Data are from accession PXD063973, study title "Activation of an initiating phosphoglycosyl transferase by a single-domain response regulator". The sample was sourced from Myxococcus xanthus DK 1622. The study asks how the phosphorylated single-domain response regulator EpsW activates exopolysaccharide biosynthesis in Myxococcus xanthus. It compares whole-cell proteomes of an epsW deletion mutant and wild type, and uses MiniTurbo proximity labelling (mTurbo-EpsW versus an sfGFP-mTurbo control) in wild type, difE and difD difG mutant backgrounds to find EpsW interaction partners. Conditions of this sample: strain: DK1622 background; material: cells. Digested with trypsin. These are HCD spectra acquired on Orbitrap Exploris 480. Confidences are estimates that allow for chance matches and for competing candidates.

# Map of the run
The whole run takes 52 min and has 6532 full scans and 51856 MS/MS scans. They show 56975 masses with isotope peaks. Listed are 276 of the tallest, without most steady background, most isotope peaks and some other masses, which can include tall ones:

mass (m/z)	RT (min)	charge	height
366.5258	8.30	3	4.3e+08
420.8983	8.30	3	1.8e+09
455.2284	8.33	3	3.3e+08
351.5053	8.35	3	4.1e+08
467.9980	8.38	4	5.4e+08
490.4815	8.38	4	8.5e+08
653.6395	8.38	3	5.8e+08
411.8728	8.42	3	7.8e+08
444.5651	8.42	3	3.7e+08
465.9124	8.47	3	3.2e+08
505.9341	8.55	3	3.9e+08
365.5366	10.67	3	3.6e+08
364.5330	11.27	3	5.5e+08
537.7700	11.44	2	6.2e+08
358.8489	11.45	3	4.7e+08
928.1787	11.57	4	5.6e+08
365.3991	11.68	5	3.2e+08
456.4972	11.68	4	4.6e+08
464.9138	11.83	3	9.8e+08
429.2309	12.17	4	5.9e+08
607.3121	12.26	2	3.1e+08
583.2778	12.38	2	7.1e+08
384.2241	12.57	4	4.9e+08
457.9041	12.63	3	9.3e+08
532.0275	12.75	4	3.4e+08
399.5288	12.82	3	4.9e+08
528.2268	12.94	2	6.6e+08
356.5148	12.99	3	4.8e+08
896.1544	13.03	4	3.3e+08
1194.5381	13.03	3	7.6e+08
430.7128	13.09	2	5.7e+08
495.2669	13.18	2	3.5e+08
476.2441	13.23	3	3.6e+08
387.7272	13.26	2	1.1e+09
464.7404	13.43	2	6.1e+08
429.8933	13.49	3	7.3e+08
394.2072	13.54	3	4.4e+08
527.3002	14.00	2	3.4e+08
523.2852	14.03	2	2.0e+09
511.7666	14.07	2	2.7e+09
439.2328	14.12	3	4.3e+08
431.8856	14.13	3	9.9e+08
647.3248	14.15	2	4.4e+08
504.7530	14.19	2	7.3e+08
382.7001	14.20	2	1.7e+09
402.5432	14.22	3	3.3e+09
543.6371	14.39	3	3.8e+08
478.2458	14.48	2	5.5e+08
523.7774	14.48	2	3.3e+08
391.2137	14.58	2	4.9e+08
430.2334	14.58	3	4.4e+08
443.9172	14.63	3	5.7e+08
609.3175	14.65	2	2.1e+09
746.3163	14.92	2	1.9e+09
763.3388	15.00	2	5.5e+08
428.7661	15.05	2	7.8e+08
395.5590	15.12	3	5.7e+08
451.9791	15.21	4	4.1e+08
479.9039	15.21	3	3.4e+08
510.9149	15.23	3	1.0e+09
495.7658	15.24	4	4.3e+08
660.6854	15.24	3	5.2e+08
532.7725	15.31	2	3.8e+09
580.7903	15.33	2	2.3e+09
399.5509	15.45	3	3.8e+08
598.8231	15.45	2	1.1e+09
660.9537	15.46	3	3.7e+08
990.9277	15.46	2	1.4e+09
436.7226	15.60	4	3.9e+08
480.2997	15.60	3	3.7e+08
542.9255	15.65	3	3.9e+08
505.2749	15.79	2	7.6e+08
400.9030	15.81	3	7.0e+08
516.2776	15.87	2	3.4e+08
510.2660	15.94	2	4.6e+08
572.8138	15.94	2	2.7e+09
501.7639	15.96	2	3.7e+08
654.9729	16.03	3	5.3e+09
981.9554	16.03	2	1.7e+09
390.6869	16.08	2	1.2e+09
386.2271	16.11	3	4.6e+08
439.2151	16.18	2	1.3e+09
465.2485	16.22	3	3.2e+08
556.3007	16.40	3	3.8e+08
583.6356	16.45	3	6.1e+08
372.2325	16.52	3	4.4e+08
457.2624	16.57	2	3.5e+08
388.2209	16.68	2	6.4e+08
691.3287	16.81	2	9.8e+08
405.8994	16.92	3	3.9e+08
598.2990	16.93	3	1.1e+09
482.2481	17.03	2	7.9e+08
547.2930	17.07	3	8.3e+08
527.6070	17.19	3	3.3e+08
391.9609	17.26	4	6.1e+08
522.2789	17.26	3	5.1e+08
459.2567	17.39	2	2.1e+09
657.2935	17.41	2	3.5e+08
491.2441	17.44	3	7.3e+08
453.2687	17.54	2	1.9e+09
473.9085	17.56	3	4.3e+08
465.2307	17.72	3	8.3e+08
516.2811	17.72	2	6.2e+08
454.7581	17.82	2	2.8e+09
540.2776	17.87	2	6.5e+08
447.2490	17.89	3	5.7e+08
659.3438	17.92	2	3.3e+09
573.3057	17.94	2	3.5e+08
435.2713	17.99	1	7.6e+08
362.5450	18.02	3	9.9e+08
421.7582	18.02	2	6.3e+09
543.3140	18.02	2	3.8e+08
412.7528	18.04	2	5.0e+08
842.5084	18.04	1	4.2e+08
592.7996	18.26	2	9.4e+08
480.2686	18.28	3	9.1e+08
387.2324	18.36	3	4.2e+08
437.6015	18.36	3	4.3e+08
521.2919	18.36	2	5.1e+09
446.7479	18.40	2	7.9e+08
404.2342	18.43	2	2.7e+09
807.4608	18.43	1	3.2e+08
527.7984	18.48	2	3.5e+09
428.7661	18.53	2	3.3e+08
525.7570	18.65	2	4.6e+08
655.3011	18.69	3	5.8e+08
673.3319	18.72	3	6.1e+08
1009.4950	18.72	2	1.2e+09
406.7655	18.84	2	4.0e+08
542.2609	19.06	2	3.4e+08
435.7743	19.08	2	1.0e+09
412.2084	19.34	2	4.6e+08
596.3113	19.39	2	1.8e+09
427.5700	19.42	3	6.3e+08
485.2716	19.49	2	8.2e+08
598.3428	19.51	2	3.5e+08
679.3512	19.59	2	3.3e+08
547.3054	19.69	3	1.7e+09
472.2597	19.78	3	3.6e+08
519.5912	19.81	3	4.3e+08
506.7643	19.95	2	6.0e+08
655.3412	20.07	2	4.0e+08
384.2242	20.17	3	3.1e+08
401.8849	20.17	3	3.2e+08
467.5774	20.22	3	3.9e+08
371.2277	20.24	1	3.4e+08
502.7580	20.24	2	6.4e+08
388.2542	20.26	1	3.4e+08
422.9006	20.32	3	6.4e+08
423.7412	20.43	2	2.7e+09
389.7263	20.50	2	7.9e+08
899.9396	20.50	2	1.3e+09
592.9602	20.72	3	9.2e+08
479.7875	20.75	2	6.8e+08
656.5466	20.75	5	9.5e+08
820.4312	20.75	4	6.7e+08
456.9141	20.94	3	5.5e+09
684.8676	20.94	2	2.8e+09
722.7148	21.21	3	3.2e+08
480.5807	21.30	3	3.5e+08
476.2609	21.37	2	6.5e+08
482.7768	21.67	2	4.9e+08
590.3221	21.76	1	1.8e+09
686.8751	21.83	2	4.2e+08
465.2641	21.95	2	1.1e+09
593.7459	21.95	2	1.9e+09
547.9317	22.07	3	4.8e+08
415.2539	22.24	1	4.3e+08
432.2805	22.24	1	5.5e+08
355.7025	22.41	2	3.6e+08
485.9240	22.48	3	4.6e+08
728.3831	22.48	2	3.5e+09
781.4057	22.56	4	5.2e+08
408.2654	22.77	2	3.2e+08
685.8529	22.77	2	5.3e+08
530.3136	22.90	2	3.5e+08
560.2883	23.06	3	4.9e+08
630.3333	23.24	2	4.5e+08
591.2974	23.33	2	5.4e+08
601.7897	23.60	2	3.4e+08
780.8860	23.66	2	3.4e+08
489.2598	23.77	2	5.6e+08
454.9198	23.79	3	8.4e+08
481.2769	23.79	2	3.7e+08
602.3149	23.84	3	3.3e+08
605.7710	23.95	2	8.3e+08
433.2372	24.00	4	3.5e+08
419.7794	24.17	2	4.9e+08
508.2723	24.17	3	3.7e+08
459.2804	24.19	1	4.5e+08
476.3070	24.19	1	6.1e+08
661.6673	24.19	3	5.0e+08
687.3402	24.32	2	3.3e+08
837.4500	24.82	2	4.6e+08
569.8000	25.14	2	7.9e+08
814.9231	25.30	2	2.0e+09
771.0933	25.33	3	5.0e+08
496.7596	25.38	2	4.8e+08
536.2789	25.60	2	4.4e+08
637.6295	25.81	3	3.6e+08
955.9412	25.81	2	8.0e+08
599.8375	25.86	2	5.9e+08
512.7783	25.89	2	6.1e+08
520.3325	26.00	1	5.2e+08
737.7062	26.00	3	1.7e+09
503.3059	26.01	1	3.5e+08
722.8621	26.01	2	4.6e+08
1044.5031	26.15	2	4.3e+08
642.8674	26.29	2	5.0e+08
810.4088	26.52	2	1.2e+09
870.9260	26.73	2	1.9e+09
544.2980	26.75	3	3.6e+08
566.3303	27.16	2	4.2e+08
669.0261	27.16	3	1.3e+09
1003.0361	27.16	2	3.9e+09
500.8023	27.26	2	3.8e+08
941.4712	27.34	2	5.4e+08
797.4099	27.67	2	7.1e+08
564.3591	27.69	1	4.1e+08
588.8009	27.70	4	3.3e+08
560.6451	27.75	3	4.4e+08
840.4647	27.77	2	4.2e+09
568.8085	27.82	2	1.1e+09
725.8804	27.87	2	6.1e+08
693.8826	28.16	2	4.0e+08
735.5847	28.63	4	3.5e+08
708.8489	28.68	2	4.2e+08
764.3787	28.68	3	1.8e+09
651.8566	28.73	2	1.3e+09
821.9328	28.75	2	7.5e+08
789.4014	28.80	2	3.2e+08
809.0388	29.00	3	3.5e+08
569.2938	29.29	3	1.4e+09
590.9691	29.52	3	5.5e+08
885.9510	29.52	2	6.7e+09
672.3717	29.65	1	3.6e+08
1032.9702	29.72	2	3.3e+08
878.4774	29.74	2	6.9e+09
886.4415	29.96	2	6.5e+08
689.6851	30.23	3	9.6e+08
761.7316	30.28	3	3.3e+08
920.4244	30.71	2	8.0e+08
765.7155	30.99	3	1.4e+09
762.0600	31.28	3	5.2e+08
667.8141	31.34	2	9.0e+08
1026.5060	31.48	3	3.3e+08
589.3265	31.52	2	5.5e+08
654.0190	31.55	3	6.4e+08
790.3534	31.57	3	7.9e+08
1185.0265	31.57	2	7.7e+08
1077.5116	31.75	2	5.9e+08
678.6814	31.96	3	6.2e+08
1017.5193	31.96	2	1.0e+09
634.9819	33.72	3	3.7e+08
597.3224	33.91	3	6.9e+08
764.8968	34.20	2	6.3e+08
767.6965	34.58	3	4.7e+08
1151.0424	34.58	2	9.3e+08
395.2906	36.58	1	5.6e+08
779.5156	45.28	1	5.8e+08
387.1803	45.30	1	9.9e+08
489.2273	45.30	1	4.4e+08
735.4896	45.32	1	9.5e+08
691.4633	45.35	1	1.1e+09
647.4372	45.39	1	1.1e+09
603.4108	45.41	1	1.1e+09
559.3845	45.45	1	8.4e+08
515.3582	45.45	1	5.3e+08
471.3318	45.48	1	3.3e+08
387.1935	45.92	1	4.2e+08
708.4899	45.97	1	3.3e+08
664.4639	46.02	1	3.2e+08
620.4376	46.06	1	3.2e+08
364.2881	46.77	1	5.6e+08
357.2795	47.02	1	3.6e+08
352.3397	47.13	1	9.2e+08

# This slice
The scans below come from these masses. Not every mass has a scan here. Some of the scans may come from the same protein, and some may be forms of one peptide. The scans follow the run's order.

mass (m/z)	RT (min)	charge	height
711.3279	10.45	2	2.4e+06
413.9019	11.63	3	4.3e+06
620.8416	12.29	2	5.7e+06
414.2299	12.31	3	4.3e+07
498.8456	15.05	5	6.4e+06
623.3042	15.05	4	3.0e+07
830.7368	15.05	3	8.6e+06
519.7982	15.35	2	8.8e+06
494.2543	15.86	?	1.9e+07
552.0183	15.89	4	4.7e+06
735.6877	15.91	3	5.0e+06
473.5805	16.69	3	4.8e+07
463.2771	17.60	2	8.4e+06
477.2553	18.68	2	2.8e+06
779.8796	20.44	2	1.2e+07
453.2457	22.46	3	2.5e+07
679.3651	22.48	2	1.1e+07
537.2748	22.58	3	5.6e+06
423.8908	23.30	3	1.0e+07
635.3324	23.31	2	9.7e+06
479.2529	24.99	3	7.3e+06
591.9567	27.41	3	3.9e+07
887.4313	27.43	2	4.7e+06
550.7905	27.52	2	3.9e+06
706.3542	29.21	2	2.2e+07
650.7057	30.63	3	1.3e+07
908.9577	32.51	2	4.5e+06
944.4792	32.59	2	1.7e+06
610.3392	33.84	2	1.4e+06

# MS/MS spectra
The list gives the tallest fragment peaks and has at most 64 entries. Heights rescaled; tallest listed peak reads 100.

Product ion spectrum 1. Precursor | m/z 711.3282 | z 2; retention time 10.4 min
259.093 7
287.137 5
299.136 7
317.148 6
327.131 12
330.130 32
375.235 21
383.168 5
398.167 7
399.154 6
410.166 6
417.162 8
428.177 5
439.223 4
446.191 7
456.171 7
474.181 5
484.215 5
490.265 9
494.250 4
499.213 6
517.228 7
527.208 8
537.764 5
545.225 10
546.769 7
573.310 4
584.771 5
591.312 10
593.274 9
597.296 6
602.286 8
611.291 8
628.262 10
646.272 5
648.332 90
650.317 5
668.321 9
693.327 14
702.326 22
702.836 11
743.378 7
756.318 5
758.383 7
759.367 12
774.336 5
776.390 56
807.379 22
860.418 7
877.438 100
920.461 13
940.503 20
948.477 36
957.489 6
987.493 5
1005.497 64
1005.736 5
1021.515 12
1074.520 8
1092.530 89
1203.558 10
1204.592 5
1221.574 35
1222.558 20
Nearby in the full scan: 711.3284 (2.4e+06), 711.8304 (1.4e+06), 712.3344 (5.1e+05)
Interpreted peaks: {"y_3": 375.235, "y_4": 490.265, "y_5": 591.312, "y_6": 648.332, "y_7": 776.390, "y_8": 877.438, "y_8(2+)": 439.223, "y_9": 948.477, "y_10": 1005.497, "y_11": 1092.530, "y_11(2+)": 546.769, "y_12": 1221.574, "y_12(2+)": 611.291, "b_3": 330.130, "b_4": 417.162, "b_5": 474.181, "b_6": 545.225, "b_7": 646.272, "b_8": 774.336, "y_7-H2O": 758.383, "y_7-NH3": 759.367, "y_8-NH3": 860.418, "y_10-H2O": 987.493, "y_10-H2O(2+)": 494.250, "y_11-H2O": 1074.520, "y_11-H2O(2+)": 537.764, "y_12-H2O": 1203.558, "y_12-H2O(2+)": 602.286, "b_4-H2O": 399.154, "b_5-H2O": 456.171, "b_6-H2O": 527.208, "b_7-H2O": 628.262, "b_8-H2O": 756.318, "a_5": 446.191, "a_6": 517.228, "p-H2O(2+)": 702.326, "int. EE": 259.093, "int. TQG": 287.137, "int. SGAT": 317.148}
First choice: AEESGATQGTDSLR
Confidence: 0.99
From: Inositol-1-monophosphatase (suhB, Q1DB15)

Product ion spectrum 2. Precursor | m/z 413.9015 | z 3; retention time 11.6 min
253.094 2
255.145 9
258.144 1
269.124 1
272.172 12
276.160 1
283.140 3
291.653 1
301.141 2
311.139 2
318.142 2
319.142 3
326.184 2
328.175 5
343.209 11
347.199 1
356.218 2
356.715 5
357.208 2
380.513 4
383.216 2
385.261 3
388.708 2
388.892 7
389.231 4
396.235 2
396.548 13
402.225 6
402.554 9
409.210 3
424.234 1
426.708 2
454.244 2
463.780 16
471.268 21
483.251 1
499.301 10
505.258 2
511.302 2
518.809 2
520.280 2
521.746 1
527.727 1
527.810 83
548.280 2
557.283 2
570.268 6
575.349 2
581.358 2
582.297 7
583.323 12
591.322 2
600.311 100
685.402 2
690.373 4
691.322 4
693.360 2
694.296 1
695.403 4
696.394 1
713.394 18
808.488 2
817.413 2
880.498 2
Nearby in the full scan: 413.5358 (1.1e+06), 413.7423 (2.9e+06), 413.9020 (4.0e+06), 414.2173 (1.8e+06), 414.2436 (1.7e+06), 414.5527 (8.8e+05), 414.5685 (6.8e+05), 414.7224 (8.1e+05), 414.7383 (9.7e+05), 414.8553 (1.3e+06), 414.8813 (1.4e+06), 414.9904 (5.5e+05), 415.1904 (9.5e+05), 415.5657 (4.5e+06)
Interpreted peaks: {"y_3": 385.261, "y_6(2+)": 356.715, "y_8(2+)": 463.780, "y_9(2+)": 499.301, "y_10(2+)": 527.810, "y_5-NH3": 581.358, "y_6-NH3": 695.403, "y_7-NH3": 808.488, "y_10-H2O(2+)": 518.809, "y_11-NH3(2+)": 583.323, "int. NGR": 328.175}
First choice: GQGATLNGRPLR
Confidence: 0.85
From: Inositol-1-monophosphatase (suhB, Q1DB15)
Looks chimeric with: LIEQAPR (2+), giving y_2 272.172, y_3 343.209, b_3 356.218, y_4 471.268, y_5 600.311, y_6 713.394

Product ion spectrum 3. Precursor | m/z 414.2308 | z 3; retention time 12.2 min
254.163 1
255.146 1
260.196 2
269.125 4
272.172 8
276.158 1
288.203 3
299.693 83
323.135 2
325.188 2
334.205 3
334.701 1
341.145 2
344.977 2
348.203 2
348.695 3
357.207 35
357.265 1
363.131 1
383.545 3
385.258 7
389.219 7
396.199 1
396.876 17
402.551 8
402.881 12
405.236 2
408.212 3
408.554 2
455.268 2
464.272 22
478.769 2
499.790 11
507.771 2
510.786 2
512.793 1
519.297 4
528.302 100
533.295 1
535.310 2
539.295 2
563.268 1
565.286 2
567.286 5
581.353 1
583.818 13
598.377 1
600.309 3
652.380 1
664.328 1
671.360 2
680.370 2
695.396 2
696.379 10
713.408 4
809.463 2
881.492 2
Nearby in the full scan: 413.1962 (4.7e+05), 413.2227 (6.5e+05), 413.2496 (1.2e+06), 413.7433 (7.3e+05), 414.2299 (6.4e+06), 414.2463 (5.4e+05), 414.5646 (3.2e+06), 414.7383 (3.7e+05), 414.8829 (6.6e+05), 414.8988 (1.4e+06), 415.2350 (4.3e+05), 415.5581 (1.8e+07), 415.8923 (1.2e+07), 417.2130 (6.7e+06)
Against scan 2, this peptide measures about 0.99 Da heavier. The peaks in common include scan 2's y_3. Moved by the same mass, divided by the ion's charge: that scan's y_6(2+) to 357.207, y_8(2+) to 464.272, y_9(2+) to 499.790, y_10(2+) to 528.302.
Interpreted peaks: {"y_2": 288.203, "y_3": 385.258, "y_5": 598.377, "y_5(2+)": 299.693, "y_6": 713.408, "y_6(2+)": 357.207, "y_8(2+)": 464.272, "y_9(2+)": 499.790, "y_10(2+)": 528.302, "y_5-NH3": 581.353, "y_6-NH3": 696.379, "y_6-NH3(2+)": 348.695, "y_7-NH3": 809.463, "y_7-NH3(2+)": 405.236, "y_8-H2O(2+)": 455.268, "y_10-H2O(2+)": 519.297, "y_11-NH3(2+)": 583.818, "p-NH3(3+)": 408.554, "int. RP": 254.163}
First choice: GQGATLN(+0.98)GRPLR
Confidence: 0.99
From: Inositol-1-monophosphatase (suhB, Q1DB15)

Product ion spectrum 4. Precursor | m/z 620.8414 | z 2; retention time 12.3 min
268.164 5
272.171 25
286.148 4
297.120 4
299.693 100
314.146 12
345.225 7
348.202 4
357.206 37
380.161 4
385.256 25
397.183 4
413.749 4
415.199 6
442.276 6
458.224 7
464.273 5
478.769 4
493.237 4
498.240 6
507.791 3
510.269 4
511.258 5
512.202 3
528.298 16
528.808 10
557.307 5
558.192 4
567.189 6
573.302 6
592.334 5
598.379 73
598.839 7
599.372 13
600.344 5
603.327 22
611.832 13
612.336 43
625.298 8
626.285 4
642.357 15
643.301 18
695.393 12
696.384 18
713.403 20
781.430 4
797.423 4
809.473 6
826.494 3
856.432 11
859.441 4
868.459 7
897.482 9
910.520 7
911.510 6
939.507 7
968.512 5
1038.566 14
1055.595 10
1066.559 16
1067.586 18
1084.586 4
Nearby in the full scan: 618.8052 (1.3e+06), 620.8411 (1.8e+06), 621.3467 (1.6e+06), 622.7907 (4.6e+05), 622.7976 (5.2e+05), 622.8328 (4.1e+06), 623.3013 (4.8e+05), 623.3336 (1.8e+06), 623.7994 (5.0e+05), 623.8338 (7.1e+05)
The same neutral mass as scan 3, in a different charge state and at about the same time. Shared peaks include scan 3's y_3, y_5, y_6, y_6(2+), y_8(2+) and y_10(2+).
Interpreted peaks: {"y_3": 385.256, "y_5": 598.379, "y_6": 713.403, "y_6(2+)": 357.206, "y_7": 826.494, "y_7(2+)": 413.749, "y_8(2+)": 464.273, "y_10": 1055.595, "y_10(2+)": 528.298, "y_11(2+)": 592.334, "b_4": 314.146, "b_5": 415.199, "b_7": 643.301, "b_9": 856.432, "b_11": 1066.559, "y_6-NH3": 696.384, "y_7-NH3": 809.473, "y_8-NH3": 910.520, "y_10-NH3": 1038.566, "b_4-NH3": 297.120, "b_5-H2O": 397.183, "b_6-H2O": 510.269, "b_6-NH3": 511.258, "b_7-H2O": 625.298, "b_7-NH3": 626.285, "p-H2O(2+)": 611.832, "p-NH3(2+)": 612.336}
First choice: GQGATLN(+0.98)GRPLR
Confidence: 0.99
From: Inositol-1-monophosphatase (suhB, Q1DB15)

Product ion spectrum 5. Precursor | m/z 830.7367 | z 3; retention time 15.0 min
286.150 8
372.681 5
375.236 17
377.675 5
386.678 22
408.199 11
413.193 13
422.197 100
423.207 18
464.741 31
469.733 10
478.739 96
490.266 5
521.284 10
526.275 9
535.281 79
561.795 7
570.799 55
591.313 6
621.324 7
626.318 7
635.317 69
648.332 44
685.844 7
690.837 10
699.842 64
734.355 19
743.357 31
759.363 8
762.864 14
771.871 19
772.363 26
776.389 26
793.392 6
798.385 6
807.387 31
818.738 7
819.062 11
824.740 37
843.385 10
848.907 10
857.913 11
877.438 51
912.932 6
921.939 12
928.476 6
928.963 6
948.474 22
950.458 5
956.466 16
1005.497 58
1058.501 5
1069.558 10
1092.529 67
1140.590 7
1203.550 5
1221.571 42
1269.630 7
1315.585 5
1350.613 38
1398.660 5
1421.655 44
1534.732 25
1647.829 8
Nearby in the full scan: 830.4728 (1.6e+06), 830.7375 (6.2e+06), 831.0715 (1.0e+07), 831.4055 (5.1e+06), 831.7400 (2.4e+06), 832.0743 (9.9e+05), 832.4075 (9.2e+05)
Against scan 1, this peptide measures about 1068.55 Da heavier. Recurring here: scan 1's y_5, y_6, y_7, y_8, y_9, y_10, y_11 and y_12.
Interpreted peaks: {"y_3": 375.236, "y_4": 490.266, "y_5": 591.313, "y_6": 648.332, "y_7": 776.389, "y_8": 877.438, "y_9": 948.474, "y_10": 1005.497, "y_11": 1092.529, "y_12": 1221.571, "y_13": 1350.613, "y_14": 1421.655, "y_15": 1534.732, "y_16": 1647.829, "b_2": 286.150, "b_3": 423.207, "b_6(2+)": 386.678, "b_7": 843.385, "b_7(2+)": 422.197, "b_8": 956.466, "b_8(2+)": 478.739, "b_9": 1069.558, "b_9(2+)": 535.281, "b_10": 1140.590, "b_10(2+)": 570.799, "b_11": 1269.630, "b_11(2+)": 635.317, "b_12(2+)": 699.842, "b_13(2+)": 743.357, "b_14(2+)": 771.871, "b_15(2+)": 807.387, "b_16(2+)": 857.913, "b_17(2+)": 921.939, "b_18(2+)": 950.458, "y_7-NH3": 759.363, "y_12-H2O": 1203.550, "b_6-H2O(2+)": 377.675, "b_7-H2O(2+)": 413.193, "b_8-H2O(2+)": 469.733, "b_9-H2O(2+)": 526.275, "b_10-H2O(2+)": 561.795, "b_11-H2O(2+)": 626.318, "b_12-H2O(2+)": 690.837, "b_13-H2O(2+)": 734.355, "b_14-H2O(2+)": 762.864, "b_15-H2O(2+)": 798.385, "b_16-H2O(2+)": 848.907, "b_17-H2O(2+)": 912.932, "a_8": 928.476, "p-H2O(3+)": 824.740}
First choice: ERHPDHAILAEESGATQGTDSLR
Confidence: 0.99
From: Inositol-1-monophosphatase (suhB, Q1DB15)

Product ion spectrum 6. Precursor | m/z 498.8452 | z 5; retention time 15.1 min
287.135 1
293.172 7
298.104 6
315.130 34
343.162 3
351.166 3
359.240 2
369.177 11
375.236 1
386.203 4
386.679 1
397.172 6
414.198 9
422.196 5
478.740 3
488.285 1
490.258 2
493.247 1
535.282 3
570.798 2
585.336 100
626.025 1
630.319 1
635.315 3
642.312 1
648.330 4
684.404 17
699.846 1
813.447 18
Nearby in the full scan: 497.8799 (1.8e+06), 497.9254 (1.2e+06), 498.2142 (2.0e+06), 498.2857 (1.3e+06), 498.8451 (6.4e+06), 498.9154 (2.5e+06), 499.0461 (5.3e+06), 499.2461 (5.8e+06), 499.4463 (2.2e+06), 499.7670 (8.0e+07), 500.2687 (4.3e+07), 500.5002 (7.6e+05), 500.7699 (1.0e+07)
The same neutral mass as scan 5, in a different charge state and at about the same time. Recurring here: that scan's b_8(2+), b_9(2+), b_10(2+), b_11(2+), b_12(2+), y_3, y_4 and y_6.
Interpreted peaks: {"y_3": 375.236, "y_4": 490.258, "y_6": 648.330, "b_6(2+)": 386.679, "b_7(2+)": 422.196, "b_8(2+)": 478.740, "b_9(2+)": 535.282, "b_10(2+)": 570.798, "b_11(2+)": 635.315, "b_12(2+)": 699.846, "y_6-H2O": 630.319}
First choice: ERHPDHAILAEESGATQGTDSLR
Confidence: 0.90
From: Inositol-1-monophosphatase (suhB, Q1DB15)
Looks chimeric with: ANEVPEAIR (2+), giving b_3 315.130, y_3 359.240, b_4 414.198, y_4 488.285, y_5 585.336, y_6 684.404, y_7 813.447

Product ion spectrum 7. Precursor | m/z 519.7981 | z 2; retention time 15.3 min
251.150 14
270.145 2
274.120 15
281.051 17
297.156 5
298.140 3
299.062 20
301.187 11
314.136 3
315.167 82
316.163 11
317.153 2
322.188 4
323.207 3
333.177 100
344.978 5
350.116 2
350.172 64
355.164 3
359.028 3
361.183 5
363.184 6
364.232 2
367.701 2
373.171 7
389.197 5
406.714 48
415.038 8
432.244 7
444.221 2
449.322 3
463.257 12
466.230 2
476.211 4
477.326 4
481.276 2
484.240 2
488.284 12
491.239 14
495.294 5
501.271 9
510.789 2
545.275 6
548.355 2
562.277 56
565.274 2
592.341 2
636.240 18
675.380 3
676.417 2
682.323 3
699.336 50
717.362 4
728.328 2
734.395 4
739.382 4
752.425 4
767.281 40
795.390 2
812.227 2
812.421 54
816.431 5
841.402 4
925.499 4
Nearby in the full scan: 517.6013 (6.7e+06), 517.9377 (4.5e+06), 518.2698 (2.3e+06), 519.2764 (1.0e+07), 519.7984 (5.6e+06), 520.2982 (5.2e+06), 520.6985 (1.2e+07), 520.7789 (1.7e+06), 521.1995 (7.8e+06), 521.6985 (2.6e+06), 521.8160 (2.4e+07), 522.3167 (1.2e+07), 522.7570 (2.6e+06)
Interpreted peaks: {"y_3": 363.184, "y_4": 491.239, "y_5": 562.277, "y_6": 699.336, "y_6(2+)": 350.172, "y_7": 812.421, "y_7(2+)": 406.714, "y_8": 925.499, "y_8(2+)": 463.257, "b_4": 477.326, "b_5": 548.355, "b_6": 676.417, "y_7-NH3": 795.390, "a_4": 449.322, "p-H2O(2+)": 510.789, "int. LHA": 322.188, "int. ILH": 364.232}
First choice: LILHAQGMR
Confidence: 0.99
From: Inositol-1-monophosphatase (suhB, Q1DB15)

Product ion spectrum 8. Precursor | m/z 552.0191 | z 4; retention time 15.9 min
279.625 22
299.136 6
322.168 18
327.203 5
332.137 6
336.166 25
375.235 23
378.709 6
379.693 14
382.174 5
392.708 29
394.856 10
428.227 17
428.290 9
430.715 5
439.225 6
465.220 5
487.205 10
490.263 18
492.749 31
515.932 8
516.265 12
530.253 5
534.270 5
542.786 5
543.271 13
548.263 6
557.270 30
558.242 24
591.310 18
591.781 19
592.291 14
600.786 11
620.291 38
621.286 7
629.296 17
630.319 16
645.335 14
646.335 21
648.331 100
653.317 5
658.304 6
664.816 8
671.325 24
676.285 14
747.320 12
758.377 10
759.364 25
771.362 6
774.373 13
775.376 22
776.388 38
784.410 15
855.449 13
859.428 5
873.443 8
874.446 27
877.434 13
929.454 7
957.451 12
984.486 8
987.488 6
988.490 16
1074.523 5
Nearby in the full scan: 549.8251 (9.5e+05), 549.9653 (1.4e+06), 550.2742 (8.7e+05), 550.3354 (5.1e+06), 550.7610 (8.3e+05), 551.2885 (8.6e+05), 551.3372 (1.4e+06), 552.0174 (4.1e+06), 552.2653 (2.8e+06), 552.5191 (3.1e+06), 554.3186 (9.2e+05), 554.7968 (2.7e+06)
Compared with scan 5, this peptide measures about 285.14 Da lighter. Shared peaks include scan 5's y_3, y_4, y_5, y_6, y_7 and y_8. Moved by the same mass, divided by the ion's charge: that scan's b_7 to 558.242 (b_5 here), b_7(2+) to 279.625 (b_5(2+) here), b_8 to 671.325 (b_6 here), b_8(2+) to 336.166 (b_6(2+) here), b_9 to 784.410 (b_7 here).
Interpreted peaks: {"y_3": 375.235, "y_4": 490.263, "y_5": 591.310, "y_6": 648.331, "y_7": 776.388, "y_8": 877.434, "y_8(2+)": 439.225, "b_4": 487.205, "b_5": 558.242, "b_5(2+)": 279.625, "b_6": 671.325, "b_6(2+)": 336.166, "b_7": 784.410, "b_7(2+)": 392.708, "b_8": 855.449, "b_8(2+)": 428.227, "b_9": 984.486, "b_9(2+)": 492.749, "b_10(2+)": 557.270, "b_11(2+)": 600.786, "b_12(2+)": 629.296, "b_13(2+)": 664.816, "y_6-H2O": 630.319, "y_7-H2O": 758.377, "y_7-NH3": 759.364, "y_7-H2O(2+)": 379.693, "y_8-H2O": 859.428, "y_10-H2O": 987.488, "y_11-H2O": 1074.523, "b_3-H2O": 332.137, "b_6-H2O": 653.317, "b_10-H2O(2+)": 548.263, "b_11-H2O(2+)": 591.781, "b_12-H2O(2+)": 620.291, "int. PDHAI": 534.270}
First choice: HPDHAILAEESGATQGTDSLR
Confidence: 0.99
From: Inositol-1-monophosphatase (suhB, Q1DB15)

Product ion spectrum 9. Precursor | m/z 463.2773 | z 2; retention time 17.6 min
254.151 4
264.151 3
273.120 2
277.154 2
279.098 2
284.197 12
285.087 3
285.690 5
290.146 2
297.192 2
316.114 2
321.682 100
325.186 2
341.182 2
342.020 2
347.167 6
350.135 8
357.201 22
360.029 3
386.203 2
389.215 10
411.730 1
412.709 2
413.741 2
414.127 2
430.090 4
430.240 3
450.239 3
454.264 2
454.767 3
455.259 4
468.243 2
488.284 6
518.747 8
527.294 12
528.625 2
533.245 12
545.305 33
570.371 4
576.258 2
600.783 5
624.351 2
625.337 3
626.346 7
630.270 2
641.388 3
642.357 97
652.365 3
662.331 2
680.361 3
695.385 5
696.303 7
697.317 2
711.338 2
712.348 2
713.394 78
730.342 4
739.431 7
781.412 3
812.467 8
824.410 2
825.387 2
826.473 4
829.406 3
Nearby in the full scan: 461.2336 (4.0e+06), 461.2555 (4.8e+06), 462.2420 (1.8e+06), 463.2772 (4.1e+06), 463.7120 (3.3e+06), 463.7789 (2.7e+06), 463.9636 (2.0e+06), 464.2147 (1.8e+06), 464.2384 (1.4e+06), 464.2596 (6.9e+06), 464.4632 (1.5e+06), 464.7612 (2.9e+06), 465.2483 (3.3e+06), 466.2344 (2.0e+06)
Interpreted peaks: {"y_2": 290.146, "y_3": 389.215, "y_4": 488.284, "y_5": 545.305, "y_6": 642.357, "y_6(2+)": 321.682, "y_7": 713.394, "y_7(2+)": 357.201, "y_8": 812.467, "b_3": 284.197, "y_2-NH3": 273.120, "y_5-H2O": 527.294, "y_5-H2O(2+)": 264.151, "y_6-H2O": 624.351, "y_6-NH3": 625.337, "y_7-H2O": 695.385, "p-NH3(2+)": 454.767, "int. PGV": 254.151, "int. VAPG": 325.186, "int. PGVVD": 468.243}
First choice: LVAPGVVDR
Confidence: 0.99
From: Oxidoreductase, short chain dehydrogenase/reductase family (MXAN_0817, Q1DE43)

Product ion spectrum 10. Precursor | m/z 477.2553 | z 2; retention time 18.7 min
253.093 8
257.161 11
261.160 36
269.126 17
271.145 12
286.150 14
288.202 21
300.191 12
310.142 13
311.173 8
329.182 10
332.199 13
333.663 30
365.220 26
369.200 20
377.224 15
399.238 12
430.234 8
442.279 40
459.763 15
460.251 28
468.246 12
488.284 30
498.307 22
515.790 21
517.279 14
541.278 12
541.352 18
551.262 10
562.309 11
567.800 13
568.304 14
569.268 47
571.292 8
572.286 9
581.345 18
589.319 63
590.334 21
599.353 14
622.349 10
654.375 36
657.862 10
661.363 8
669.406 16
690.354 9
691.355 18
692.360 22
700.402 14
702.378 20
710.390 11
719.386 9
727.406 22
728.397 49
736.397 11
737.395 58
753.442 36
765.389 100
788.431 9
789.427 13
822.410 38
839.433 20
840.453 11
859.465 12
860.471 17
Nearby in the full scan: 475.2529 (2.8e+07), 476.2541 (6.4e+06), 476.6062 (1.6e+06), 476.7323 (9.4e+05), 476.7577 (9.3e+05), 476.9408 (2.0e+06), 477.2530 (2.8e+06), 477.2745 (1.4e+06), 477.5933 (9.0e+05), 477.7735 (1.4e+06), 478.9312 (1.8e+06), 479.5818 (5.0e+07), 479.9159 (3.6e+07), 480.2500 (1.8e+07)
Interpreted peaks: {"b_2": 286.150, "b_5": 569.268, "b_6(2+)": 333.663, "b_7": 765.389, "b_8": 822.410, "b_2-NH3": 269.126, "b_5-H2O": 551.262, "a_7": 737.395, "p-H2O(2+)": 468.246, "int. GPVG": 311.173}
First choice: ERPEGPVGL
Confidence: 0.95
From: Inositol-1-monophosphatase (suhB, Q1DB15)

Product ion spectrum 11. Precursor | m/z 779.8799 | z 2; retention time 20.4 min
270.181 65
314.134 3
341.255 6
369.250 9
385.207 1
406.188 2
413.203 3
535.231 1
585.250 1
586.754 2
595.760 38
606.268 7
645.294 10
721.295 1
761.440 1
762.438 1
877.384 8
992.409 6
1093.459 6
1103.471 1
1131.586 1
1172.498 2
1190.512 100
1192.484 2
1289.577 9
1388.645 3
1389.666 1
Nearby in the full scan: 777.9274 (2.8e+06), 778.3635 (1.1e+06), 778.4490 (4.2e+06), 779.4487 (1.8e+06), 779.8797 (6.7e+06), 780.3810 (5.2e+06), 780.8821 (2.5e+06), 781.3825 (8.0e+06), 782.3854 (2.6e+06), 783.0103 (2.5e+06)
Interpreted peaks: {"y_3": 406.188, "y_4": 535.231, "y_5": 606.268, "y_6": 721.295, "y_8": 877.384, "y_9": 992.409, "y_10": 1093.459, "y_11": 1190.512, "y_11(2+)": 595.760, "y_12": 1289.577, "y_12(2+)": 645.294, "y_13": 1388.645, "b_3": 270.181, "b_4": 369.250, "y_11-H2O": 1172.498, "y_11-H2O(2+)": 586.754, "a_4": 341.255, "int. PTD": 314.134, "int. VPTD": 413.203, "int. PTDVGD": 585.250}
First choice: AVVVPTDVGDAEAC(+57.02)R
Confidence: 0.99
From: Oxidoreductase, short chain dehydrogenase/reductase family (MXAN_0817, Q1DE43)

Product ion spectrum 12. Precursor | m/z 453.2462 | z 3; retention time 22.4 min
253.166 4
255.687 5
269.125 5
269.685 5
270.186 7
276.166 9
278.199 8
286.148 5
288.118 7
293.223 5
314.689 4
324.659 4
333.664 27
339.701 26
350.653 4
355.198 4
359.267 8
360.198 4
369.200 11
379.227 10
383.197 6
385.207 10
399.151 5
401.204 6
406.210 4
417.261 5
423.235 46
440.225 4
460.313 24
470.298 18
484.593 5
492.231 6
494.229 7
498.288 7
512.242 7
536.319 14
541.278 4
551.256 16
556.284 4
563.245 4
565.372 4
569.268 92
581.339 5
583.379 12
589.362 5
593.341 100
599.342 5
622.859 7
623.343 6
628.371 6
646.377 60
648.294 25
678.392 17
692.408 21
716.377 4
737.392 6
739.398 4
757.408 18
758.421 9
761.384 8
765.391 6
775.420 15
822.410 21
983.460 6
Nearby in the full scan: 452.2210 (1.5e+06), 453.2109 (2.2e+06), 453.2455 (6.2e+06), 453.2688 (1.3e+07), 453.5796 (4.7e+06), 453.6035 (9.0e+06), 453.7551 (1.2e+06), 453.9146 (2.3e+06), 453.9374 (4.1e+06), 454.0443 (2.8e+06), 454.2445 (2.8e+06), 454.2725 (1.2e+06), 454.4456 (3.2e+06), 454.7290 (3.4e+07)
Relative to scan 10, this peptide measures about 404.22 Da heavier. The peaks in common include scan 10's b_2, b_5, b_6(2+), b_7 and b_8.
Interpreted peaks: {"y_2": 276.166, "y_3": 423.235, "y_4": 536.319, "y_5": 593.341, "y_6": 692.408, "b_2": 286.148, "b_4": 512.242, "b_5": 569.268, "b_6(2+)": 333.664, "b_7": 765.391, "b_8": 822.410, "y_3-NH3": 406.210, "b_2-NH3": 269.125, "b_5-H2O": 551.256, "b_6-H2O(2+)": 324.659, "a_7": 737.392, "int. RPEG": 440.225}
First choice: ERPEGPVGLFTR
Confidence: 0.99
From: Inositol-1-monophosphatase (suhB, Q1DB15)
Looks chimeric with: LKVELEGETIVK (3+), giving y_3 359.267, y_4 460.313, b_4 470.298, b_5 583.379, y_6 646.377, y_7 775.420

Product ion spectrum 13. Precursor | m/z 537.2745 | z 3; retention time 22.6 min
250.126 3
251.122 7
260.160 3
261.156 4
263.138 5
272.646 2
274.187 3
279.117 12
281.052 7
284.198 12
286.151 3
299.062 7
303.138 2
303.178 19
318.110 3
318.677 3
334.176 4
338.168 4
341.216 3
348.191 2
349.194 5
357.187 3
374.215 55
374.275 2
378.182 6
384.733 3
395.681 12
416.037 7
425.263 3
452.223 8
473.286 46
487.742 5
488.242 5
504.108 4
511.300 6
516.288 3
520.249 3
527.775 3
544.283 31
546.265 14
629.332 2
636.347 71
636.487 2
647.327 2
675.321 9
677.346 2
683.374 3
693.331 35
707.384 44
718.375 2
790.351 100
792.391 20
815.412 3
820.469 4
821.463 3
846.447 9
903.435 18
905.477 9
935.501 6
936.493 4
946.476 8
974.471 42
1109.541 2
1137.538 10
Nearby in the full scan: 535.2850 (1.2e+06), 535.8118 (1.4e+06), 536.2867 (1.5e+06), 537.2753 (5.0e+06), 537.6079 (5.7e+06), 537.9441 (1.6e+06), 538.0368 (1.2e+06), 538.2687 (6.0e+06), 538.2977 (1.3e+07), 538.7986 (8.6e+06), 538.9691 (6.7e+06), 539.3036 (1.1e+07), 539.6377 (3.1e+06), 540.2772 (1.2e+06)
Interpreted peaks: {"y_3": 303.178, "y_4": 374.215, "y_5": 473.286, "y_6": 636.347, "y_6(2+)": 318.677, "y_7": 707.384, "y_8": 820.469, "y_9": 935.501, "b_6": 544.283, "b_6(2+)": 272.646, "b_7": 675.321, "b_7(2+)": 338.168, "b_8": 790.351, "b_8(2+)": 395.681, "b_9": 903.435, "b_9(2+)": 452.223, "b_10": 974.471, "b_10(2+)": 487.742, "b_11": 1137.538, "y_3-NH3": 286.151, "y_4-NH3": 357.187, "a_6": 516.288, "a_7": 647.327, "a_10": 946.476, "a_11": 1109.541, "int. YV": 263.138, "int. AMD": 318.110, "int. AYV": 334.176, "int. LAY": 348.191, "b_10(2+) M+1": 488.242}
First choice: RTGSAAMDLAYVAAGR
Confidence: 0.99
From: Inositol-1-monophosphatase (suhB, Q1DB15)

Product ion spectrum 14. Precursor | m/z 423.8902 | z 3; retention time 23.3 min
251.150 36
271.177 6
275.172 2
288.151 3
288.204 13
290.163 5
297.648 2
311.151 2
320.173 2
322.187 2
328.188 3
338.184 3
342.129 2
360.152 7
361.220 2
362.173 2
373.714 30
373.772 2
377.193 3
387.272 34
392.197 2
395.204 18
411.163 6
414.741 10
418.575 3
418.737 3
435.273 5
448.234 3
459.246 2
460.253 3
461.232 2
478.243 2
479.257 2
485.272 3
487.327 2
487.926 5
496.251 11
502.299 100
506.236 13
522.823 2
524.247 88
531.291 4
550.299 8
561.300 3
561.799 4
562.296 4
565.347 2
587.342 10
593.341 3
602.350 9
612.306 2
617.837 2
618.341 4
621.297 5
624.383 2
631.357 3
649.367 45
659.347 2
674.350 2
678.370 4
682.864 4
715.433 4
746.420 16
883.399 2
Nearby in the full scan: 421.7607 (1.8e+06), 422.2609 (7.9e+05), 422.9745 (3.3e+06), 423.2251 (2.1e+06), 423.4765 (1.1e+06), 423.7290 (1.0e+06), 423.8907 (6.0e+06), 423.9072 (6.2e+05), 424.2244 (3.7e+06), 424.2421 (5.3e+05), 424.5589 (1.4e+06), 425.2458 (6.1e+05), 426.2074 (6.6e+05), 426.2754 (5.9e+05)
Interpreted peaks: {"y_2": 288.204, "y_3": 387.272, "y_4": 502.299, "y_5": 649.367, "y_6": 746.420, "y_6(2+)": 373.714, "b_2": 251.150, "b_3": 338.184, "b_4": 395.204, "b_5": 524.247, "b_6": 621.297, "b_6(2+)": 311.151, "b_8": 883.399, "y_2-NH3": 271.177, "y_4-NH3": 485.272, "y_5-H2O": 631.357, "b_3-H2O": 320.173, "b_4-H2O": 377.193, "b_5-H2O": 506.236, "a_5": 496.251, "int. DVL": 328.188, "int. FDV": 362.173}
First choice: HISGEPFDVLR
Confidence: 0.99
From: Inositol-1-monophosphatase (suhB, Q1DB15)

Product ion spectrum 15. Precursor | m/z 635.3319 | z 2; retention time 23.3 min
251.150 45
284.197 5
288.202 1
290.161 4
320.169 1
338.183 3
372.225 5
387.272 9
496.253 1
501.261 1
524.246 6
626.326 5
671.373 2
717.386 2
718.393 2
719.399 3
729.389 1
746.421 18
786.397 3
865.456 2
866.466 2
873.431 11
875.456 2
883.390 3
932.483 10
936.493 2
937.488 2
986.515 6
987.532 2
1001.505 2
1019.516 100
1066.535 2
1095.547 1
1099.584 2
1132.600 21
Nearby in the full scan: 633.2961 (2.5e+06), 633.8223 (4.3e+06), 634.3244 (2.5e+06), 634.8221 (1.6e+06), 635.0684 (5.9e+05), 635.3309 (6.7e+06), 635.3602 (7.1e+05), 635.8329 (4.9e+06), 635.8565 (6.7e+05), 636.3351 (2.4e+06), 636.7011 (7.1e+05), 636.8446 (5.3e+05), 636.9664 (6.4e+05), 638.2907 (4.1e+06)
Same neutral mass as scan 14, in a different charge state and at about the same time. The peaks in common include scan 14's b_2, b_3, b_5, b_8, y_2, y_3 and y_6.
Interpreted peaks: {"y_2": 288.202, "y_3": 387.272, "y_6": 746.421, "y_7": 875.456, "y_8": 932.483, "y_9": 1019.516, "y_10": 1132.600, "b_2": 251.150, "b_3": 338.183, "b_5": 524.246, "b_8": 883.390, "b_10": 1095.547, "y_6-NH3": 729.389, "y_9-H2O": 1001.505, "y_9-H2O(2+)": 501.261, "b_3-H2O": 320.169, "a_5": 496.253, "p-H2O(2+)": 626.326}
First choice: HISGEPFDVLR
Confidence: 0.99
From: Inositol-1-monophosphatase (suhB, Q1DB15)

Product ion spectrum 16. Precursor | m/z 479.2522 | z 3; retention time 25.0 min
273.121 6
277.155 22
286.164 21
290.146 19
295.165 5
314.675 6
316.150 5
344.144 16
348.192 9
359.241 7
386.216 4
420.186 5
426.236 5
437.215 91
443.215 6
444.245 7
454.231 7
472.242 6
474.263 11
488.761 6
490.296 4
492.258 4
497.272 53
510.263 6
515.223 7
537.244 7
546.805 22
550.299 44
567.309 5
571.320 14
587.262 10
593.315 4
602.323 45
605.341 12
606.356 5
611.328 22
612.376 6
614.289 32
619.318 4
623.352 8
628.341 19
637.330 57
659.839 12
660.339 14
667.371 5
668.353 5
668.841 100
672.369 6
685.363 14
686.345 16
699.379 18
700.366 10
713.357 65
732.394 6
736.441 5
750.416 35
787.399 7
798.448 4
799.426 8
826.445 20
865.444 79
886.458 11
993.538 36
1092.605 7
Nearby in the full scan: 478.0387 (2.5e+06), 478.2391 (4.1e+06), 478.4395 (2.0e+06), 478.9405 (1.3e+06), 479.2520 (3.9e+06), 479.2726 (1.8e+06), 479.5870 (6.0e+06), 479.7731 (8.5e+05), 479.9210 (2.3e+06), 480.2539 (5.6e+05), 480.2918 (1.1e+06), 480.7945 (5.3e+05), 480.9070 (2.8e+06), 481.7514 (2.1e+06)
Interpreted peaks: {"y_2": 290.146, "y_3": 437.215, "y_4": 550.299, "y_5": 637.330, "y_6": 750.416, "y_7": 865.444, "y_8": 993.538, "y_8(2+)": 497.272, "y_9": 1092.605, "y_9(2+)": 546.805, "y_10(2+)": 611.328, "y_11(2+)": 668.841, "b_3": 344.144, "b_4": 443.215, "b_7": 799.426, "b_8": 886.458, "y_2-NH3": 273.121, "y_3-NH3": 420.186, "y_5-H2O": 619.318, "y_8-NH3(2+)": 488.761, "y_10-H2O(2+)": 602.323, "y_11-H2O(2+)": 659.839, "b_5-H2O(2+)": 277.155, "a_3": 316.150, "int. SLF": 348.192, "int. KDLS": 444.245, "int. DEVK": 472.242, "y_11-H2O(2+) M+1": 660.339}
First choice: VDEVKDLSLFDR
Confidence: 0.99
From: Oxidoreductase, short chain dehydrogenase/reductase family (MXAN_0817, Q1DE43)

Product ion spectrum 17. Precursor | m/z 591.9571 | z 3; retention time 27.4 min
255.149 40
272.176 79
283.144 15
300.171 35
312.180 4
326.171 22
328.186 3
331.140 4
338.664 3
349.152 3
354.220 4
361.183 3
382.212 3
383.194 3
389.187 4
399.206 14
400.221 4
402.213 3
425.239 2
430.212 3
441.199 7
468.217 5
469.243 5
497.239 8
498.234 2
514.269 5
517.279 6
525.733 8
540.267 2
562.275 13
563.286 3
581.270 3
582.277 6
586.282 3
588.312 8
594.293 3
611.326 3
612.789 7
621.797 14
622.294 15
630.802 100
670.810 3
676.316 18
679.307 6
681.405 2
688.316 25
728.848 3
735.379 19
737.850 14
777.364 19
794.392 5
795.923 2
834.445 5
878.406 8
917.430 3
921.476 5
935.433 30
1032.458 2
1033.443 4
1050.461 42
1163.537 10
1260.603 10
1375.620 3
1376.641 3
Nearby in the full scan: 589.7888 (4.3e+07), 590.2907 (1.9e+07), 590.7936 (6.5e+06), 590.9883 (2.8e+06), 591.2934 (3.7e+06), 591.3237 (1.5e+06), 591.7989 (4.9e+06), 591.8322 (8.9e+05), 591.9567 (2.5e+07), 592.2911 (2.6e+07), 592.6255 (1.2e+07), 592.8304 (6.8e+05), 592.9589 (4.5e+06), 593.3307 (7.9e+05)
Interpreted peaks: {"y_2": 312.180, "y_3": 399.206, "y_4": 562.275, "y_5": 676.316, "y_5(2+)": 338.664, "y_6": 777.364, "y_6(2+)": 389.187, "y_7": 878.406, "y_8": 935.433, "y_8(2+)": 468.217, "y_9": 1050.461, "y_9(2+)": 525.733, "y_10": 1163.537, "y_10(2+)": 582.277, "y_11": 1260.603, "y_11(2+)": 630.802, "y_12": 1375.620, "y_12(2+)": 688.316, "y_13(2+)": 737.850, "y_14(2+)": 794.392, "b_2": 300.171, "b_4": 514.269, "b_5": 611.326, "y_8-H2O": 917.430, "y_9-H2O": 1032.458, "y_9-NH3": 1033.443, "y_11-H2O(2+)": 621.797, "y_11-NH3(2+)": 622.294, "y_12-H2O(2+)": 679.307, "y_13-H2O(2+)": 728.848, "a_2": 272.176, "p-NH3(3+)": 586.282, "int. DPL": 326.171, "int. LVD": 328.186, "int. PLDG": 383.194, "int. LVDP": 425.239, "int. DPLD": 441.199}
First choice: WLVDPLDGTTNYSHR
Confidence: 0.99
From: Inositol-1-monophosphatase (suhB, Q1DB15)

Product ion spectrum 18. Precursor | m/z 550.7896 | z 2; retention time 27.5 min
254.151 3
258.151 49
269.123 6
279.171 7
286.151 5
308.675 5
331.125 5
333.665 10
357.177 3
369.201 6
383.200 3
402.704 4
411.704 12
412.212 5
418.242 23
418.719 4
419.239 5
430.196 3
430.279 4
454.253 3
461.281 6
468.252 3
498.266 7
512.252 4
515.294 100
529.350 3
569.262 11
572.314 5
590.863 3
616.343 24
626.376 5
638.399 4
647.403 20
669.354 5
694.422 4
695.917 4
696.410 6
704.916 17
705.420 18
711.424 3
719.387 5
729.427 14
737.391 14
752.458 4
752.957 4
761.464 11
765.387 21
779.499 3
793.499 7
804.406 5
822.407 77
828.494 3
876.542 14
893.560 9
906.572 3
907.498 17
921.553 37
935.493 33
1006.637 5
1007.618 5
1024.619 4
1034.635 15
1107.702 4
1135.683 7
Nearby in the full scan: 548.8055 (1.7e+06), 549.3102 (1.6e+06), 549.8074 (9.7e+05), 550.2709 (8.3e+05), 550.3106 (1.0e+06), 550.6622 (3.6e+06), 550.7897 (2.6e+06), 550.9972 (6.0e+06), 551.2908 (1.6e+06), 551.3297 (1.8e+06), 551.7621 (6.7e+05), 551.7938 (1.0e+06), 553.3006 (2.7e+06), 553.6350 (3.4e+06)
Relative to scan 10, this peptide measures about 147.07 Da heavier. The peaks in common include scan 10's b_2, b_5, b_6(2+), b_7 and b_8.
Interpreted peaks: {"y_2": 279.171, "b_2": 286.151, "b_3": 383.200, "b_4": 512.252, "b_5": 569.262, "b_6(2+)": 333.665, "b_7": 765.387, "b_8": 822.407, "b_8(2+)": 411.704, "b_9": 935.493, "b_9(2+)": 468.252, "b_2-NH3": 269.123, "b_8-H2O": 804.406, "b_8-H2O(2+)": 402.704, "a_7": 737.391, "a_9": 907.498, "int. GPV": 254.151}
First choice: ERPEGPVGLF
Confidence: 0.99
From: Inositol-1-monophosphatase (suhB, Q1DB15)

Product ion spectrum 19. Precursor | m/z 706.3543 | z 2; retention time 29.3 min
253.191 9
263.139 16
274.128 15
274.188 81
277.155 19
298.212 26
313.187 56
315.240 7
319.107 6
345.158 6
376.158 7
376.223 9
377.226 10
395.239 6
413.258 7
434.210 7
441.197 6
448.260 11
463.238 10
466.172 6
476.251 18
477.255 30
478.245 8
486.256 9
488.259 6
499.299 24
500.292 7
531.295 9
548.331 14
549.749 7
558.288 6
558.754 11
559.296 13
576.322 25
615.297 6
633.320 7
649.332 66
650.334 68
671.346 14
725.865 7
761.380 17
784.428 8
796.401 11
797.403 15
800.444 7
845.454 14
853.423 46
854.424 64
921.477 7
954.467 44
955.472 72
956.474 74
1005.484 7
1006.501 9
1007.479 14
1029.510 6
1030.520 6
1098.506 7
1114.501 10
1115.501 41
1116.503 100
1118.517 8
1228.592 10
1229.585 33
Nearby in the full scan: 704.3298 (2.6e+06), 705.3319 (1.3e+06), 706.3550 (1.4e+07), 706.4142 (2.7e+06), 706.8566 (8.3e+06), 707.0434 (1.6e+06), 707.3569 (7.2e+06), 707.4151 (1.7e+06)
Interpreted peaks: {"y_2": 274.188, "y_5": 649.332, "y_6": 796.401, "y_7": 853.423, "y_8": 954.467, "y_9": 1114.501, "b_3": 298.212, "b_5": 559.296, "b_9-H2O": 1005.484, "a_5": 531.295, "int. C(+57.02)TG": 319.107, "int. LLC(+57.02)T": 488.259}
First choice: ALLC(+57.02)TGFPYDVR
Confidence: 0.99
From: Inositol-1-monophosphatase (suhB, Q1DB15)

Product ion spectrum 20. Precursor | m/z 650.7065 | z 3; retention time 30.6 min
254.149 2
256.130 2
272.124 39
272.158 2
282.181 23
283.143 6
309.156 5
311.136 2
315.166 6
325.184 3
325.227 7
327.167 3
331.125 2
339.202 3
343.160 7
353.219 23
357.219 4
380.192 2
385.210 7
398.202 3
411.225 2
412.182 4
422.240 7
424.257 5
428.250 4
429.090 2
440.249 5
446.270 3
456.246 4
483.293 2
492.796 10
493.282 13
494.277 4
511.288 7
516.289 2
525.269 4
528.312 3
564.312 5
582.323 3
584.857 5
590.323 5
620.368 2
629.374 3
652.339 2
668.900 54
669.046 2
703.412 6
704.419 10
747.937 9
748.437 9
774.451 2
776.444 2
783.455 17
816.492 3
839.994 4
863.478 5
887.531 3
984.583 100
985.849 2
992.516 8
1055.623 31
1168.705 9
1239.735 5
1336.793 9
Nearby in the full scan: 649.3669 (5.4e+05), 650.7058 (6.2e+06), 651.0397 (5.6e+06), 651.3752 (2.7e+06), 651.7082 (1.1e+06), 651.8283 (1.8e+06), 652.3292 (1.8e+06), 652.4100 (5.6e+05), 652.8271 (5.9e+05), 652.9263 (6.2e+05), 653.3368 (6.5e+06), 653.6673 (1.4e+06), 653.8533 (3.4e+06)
Interpreted peaks: {"y_5": 590.323, "y_6": 703.412, "y_7": 816.492, "y_8": 887.531, "y_9": 984.583, "y_9(2+)": 492.796, "y_10": 1055.623, "y_10(2+)": 528.312, "y_11": 1168.705, "y_11(2+)": 584.857, "y_12": 1239.735, "y_12(2+)": 620.368, "y_13": 1336.793, "y_13(2+)": 668.900, "y_14(2+)": 704.419, "y_15(2+)": 747.937, "y_16(2+)": 783.455, "y_17(2+)": 839.994, "b_3": 272.124, "b_4": 385.210, "b_5": 456.246, "y_3-NH3": 357.219, "y_16-H2O(2+)": 774.451, "b_6-H2O": 525.269, "a_5": 428.250, "int. IAS-H2O": 254.149, "int. SAP": 256.130, "int. IAS": 272.158, "int. PAL": 282.181, "int. ASAP": 327.167, "int. APAL": 353.219, "y_15(2+) M+1": 748.437}
First choice: GDVIASAPALAPALLSEAKR
Confidence: 0.99
From: Inositol-1-monophosphatase (suhB, Q1DB15)

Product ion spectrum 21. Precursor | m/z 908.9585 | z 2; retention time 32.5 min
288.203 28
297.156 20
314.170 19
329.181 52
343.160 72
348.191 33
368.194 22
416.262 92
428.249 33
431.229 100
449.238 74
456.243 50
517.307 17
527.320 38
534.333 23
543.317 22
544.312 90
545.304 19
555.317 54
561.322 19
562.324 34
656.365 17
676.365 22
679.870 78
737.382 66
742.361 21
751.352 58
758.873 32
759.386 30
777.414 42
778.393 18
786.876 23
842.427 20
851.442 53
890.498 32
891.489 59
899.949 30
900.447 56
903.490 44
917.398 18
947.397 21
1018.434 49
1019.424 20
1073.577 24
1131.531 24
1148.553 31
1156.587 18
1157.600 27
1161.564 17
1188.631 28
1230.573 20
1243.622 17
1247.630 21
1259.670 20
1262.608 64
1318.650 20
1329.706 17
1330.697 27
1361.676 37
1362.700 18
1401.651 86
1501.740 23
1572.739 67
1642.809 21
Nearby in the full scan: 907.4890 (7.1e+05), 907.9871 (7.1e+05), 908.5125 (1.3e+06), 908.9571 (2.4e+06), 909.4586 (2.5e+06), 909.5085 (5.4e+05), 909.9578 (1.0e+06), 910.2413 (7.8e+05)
Interpreted peaks: {"y_11": 1161.564, "y_12": 1262.608, "y_13": 1361.676, "b_4": 343.160, "b_5": 456.243, "b_6": 555.317, "b_7": 656.365, "b_9": 842.427, "b_12": 1156.587, "b_13": 1243.622, "b_15(2+)": 751.352, "b_16": 1572.739, "b_16(2+)": 786.876, "b_15-H2O(2+)": 742.361, "a_5": 428.249, "a_6": 527.320, "p-H2O(2+)": 899.949, "p-NH3(2+)": 900.447, "int. EAL": 314.170}
First choice: GGIDLVTDADKASEEALL
Confidence: 0.99
From: Inositol-1-monophosphatase (suhB, Q1DB15)

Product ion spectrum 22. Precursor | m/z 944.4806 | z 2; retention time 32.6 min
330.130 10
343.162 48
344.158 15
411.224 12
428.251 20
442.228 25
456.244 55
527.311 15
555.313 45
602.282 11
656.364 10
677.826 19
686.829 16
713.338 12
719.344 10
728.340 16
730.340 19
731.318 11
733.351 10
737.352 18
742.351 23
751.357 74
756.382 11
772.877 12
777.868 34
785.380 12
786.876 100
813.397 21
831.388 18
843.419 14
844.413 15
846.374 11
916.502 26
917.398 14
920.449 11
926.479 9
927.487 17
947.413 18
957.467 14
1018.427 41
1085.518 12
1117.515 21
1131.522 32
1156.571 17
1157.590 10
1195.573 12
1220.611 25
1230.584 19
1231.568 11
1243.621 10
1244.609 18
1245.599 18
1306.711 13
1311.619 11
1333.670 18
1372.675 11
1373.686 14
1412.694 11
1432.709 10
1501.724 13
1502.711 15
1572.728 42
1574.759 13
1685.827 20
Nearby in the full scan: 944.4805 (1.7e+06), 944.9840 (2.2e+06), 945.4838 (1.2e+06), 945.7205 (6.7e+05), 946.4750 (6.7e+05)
Compared with scan 21, the neutral mass is about 71.04 Da heavier. The peaks in common include scan 21's b_5, b_6, b_7, b_12, b_13, b_15(2+), b_16 and b_16(2+). Shifted by that mass: scan 21's y_12 to 1333.670 (y_13 here), y_13 to 1432.709 (y_14 here).
Interpreted peaks: {"y_13": 1333.670, "y_14": 1432.709, "b_4": 343.162, "b_5": 456.244, "b_6": 555.313, "b_7": 656.364, "b_10": 957.467, "b_12": 1156.571, "b_13": 1243.621, "b_14": 1372.675, "b_14(2+)": 686.829, "b_15": 1501.724, "b_15(2+)": 751.357, "b_16": 1572.728, "b_16(2+)": 786.876, "b_17": 1685.827, "b_17(2+)": 843.419, "b_14-H2O(2+)": 677.826, "b_15-H2O(2+)": 742.351, "b_16-H2O(2+)": 777.868, "a_5": 428.251, "int. EEA": 330.130, "b_14 M+1": 1373.686}
First choice: GGIDLVTDADKASEEALLA
Confidence: 0.99
From: Inositol-1-monophosphatase (suhB, Q1DB15)

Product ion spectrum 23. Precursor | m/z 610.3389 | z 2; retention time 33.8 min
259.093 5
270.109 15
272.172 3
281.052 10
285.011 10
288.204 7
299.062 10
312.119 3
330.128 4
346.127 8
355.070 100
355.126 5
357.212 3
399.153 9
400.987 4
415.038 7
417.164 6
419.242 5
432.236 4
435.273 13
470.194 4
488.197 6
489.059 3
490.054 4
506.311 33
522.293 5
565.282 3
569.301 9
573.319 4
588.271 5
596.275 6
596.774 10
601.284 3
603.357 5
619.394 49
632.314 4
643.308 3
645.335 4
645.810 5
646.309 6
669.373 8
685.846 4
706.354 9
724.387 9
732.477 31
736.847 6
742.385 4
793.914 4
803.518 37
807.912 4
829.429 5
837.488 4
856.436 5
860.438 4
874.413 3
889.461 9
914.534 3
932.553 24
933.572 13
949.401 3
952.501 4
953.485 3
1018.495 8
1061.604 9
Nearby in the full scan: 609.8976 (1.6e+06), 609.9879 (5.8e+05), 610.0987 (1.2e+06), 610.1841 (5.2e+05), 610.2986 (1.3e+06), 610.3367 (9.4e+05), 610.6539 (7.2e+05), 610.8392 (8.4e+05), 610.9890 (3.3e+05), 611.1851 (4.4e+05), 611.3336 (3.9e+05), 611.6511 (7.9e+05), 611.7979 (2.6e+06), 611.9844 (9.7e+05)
Interpreted peaks: {"y_2": 288.204, "y_3": 435.273, "y_4": 506.311, "y_5": 619.394, "y_6": 732.477, "y_7": 803.518, "y_8": 932.553, "y_9": 1061.604, "b_4": 417.164, "b_5": 488.197, "b_6": 601.284, "y_9-H2O(2+)": 522.293, "b_3-H2O": 270.109, "b_4-H2O": 399.153, "b_5-H2O": 470.194, "int. EE": 259.093, "int. EEA-H2O": 312.119, "int. EEA": 330.128, "int. SEE": 346.127}
First choice: ASEEALLAFIR
Confidence: 0.99
From: Inositol-1-monophosphatase (suhB, Q1DB15)

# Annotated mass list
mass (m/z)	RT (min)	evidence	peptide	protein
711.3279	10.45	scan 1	AEESGATQGTDSLR	suhB
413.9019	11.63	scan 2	GQGATLNGRPLR	suhB
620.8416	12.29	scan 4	GQGATLN(+0.98)GRPLR	suhB
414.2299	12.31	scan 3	GQGATLN(+0.98)GRPLR	suhB
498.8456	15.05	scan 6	ERHPDHAILAEESGATQGTDSLR	suhB
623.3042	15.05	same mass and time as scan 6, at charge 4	ERHPDHAILAEESGATQGTDSLR	suhB
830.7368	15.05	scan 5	ERHPDHAILAEESGATQGTDSLR	suhB
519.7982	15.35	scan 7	LILHAQGMR	suhB
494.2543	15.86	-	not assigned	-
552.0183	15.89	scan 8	HPDHAILAEESGATQGTDSLR	suhB
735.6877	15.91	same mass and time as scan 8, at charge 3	HPDHAILAEESGATQGTDSLR	suhB
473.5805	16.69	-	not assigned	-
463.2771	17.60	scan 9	LVAPGVVDR	Oxidoreductase, short chain dehydrogenase/reductase family (Q1DE43)
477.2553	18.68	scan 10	ERPEGPVGL	suhB
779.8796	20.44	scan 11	AVVVPTDVGDAEAC(+57.02)R	Oxidoreductase, short chain dehydrogenase/reductase family (Q1DE43)
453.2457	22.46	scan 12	ERPEGPVGLFTR	suhB
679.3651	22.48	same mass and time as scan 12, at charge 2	ERPEGPVGLFTR	suhB
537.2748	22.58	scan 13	RTGSAAMDLAYVAAGR	suhB
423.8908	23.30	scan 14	HISGEPFDVLR	suhB
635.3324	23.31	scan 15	HISGEPFDVLR	suhB
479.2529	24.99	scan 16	VDEVKDLSLFDR	Oxidoreductase, short chain dehydrogenase/reductase family (Q1DE43)
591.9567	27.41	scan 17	WLVDPLDGTTNYSHR	suhB
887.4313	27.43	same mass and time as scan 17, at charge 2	WLVDPLDGTTNYSHR	suhB
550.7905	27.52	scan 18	ERPEGPVGLF	suhB
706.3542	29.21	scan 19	ALLC(+57.02)TGFPYDVR	suhB
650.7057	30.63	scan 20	GDVIASAPALAPALLSEAKR	suhB
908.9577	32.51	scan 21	GGIDLVTDADKASEEALL	suhB
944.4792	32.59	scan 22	GGIDLVTDADKASEEALLA	suhB
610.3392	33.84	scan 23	ASEEALLAFIR	suhB

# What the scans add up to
- Scans 1, 2, 3, 4, 5, 6, 7, 8, 10, 12, 13, 14, 15, 17, 18, 19, 20, 21, 22 and 23: 16 peptides of Inositol-1-monophosphatase (suhB, Q1DB15). These scans cover residues 38-97, 132-143, 153-201 and 231-261 of its 273 residues.
- Scans 9, 11 and 16: 3 peptides of Oxidoreductase, short chain dehydrogenase/reductase family (MXAN_0817, Q1DE43). These scans cover residues 57-71, 99-110 and 250-258 of its 269 residues.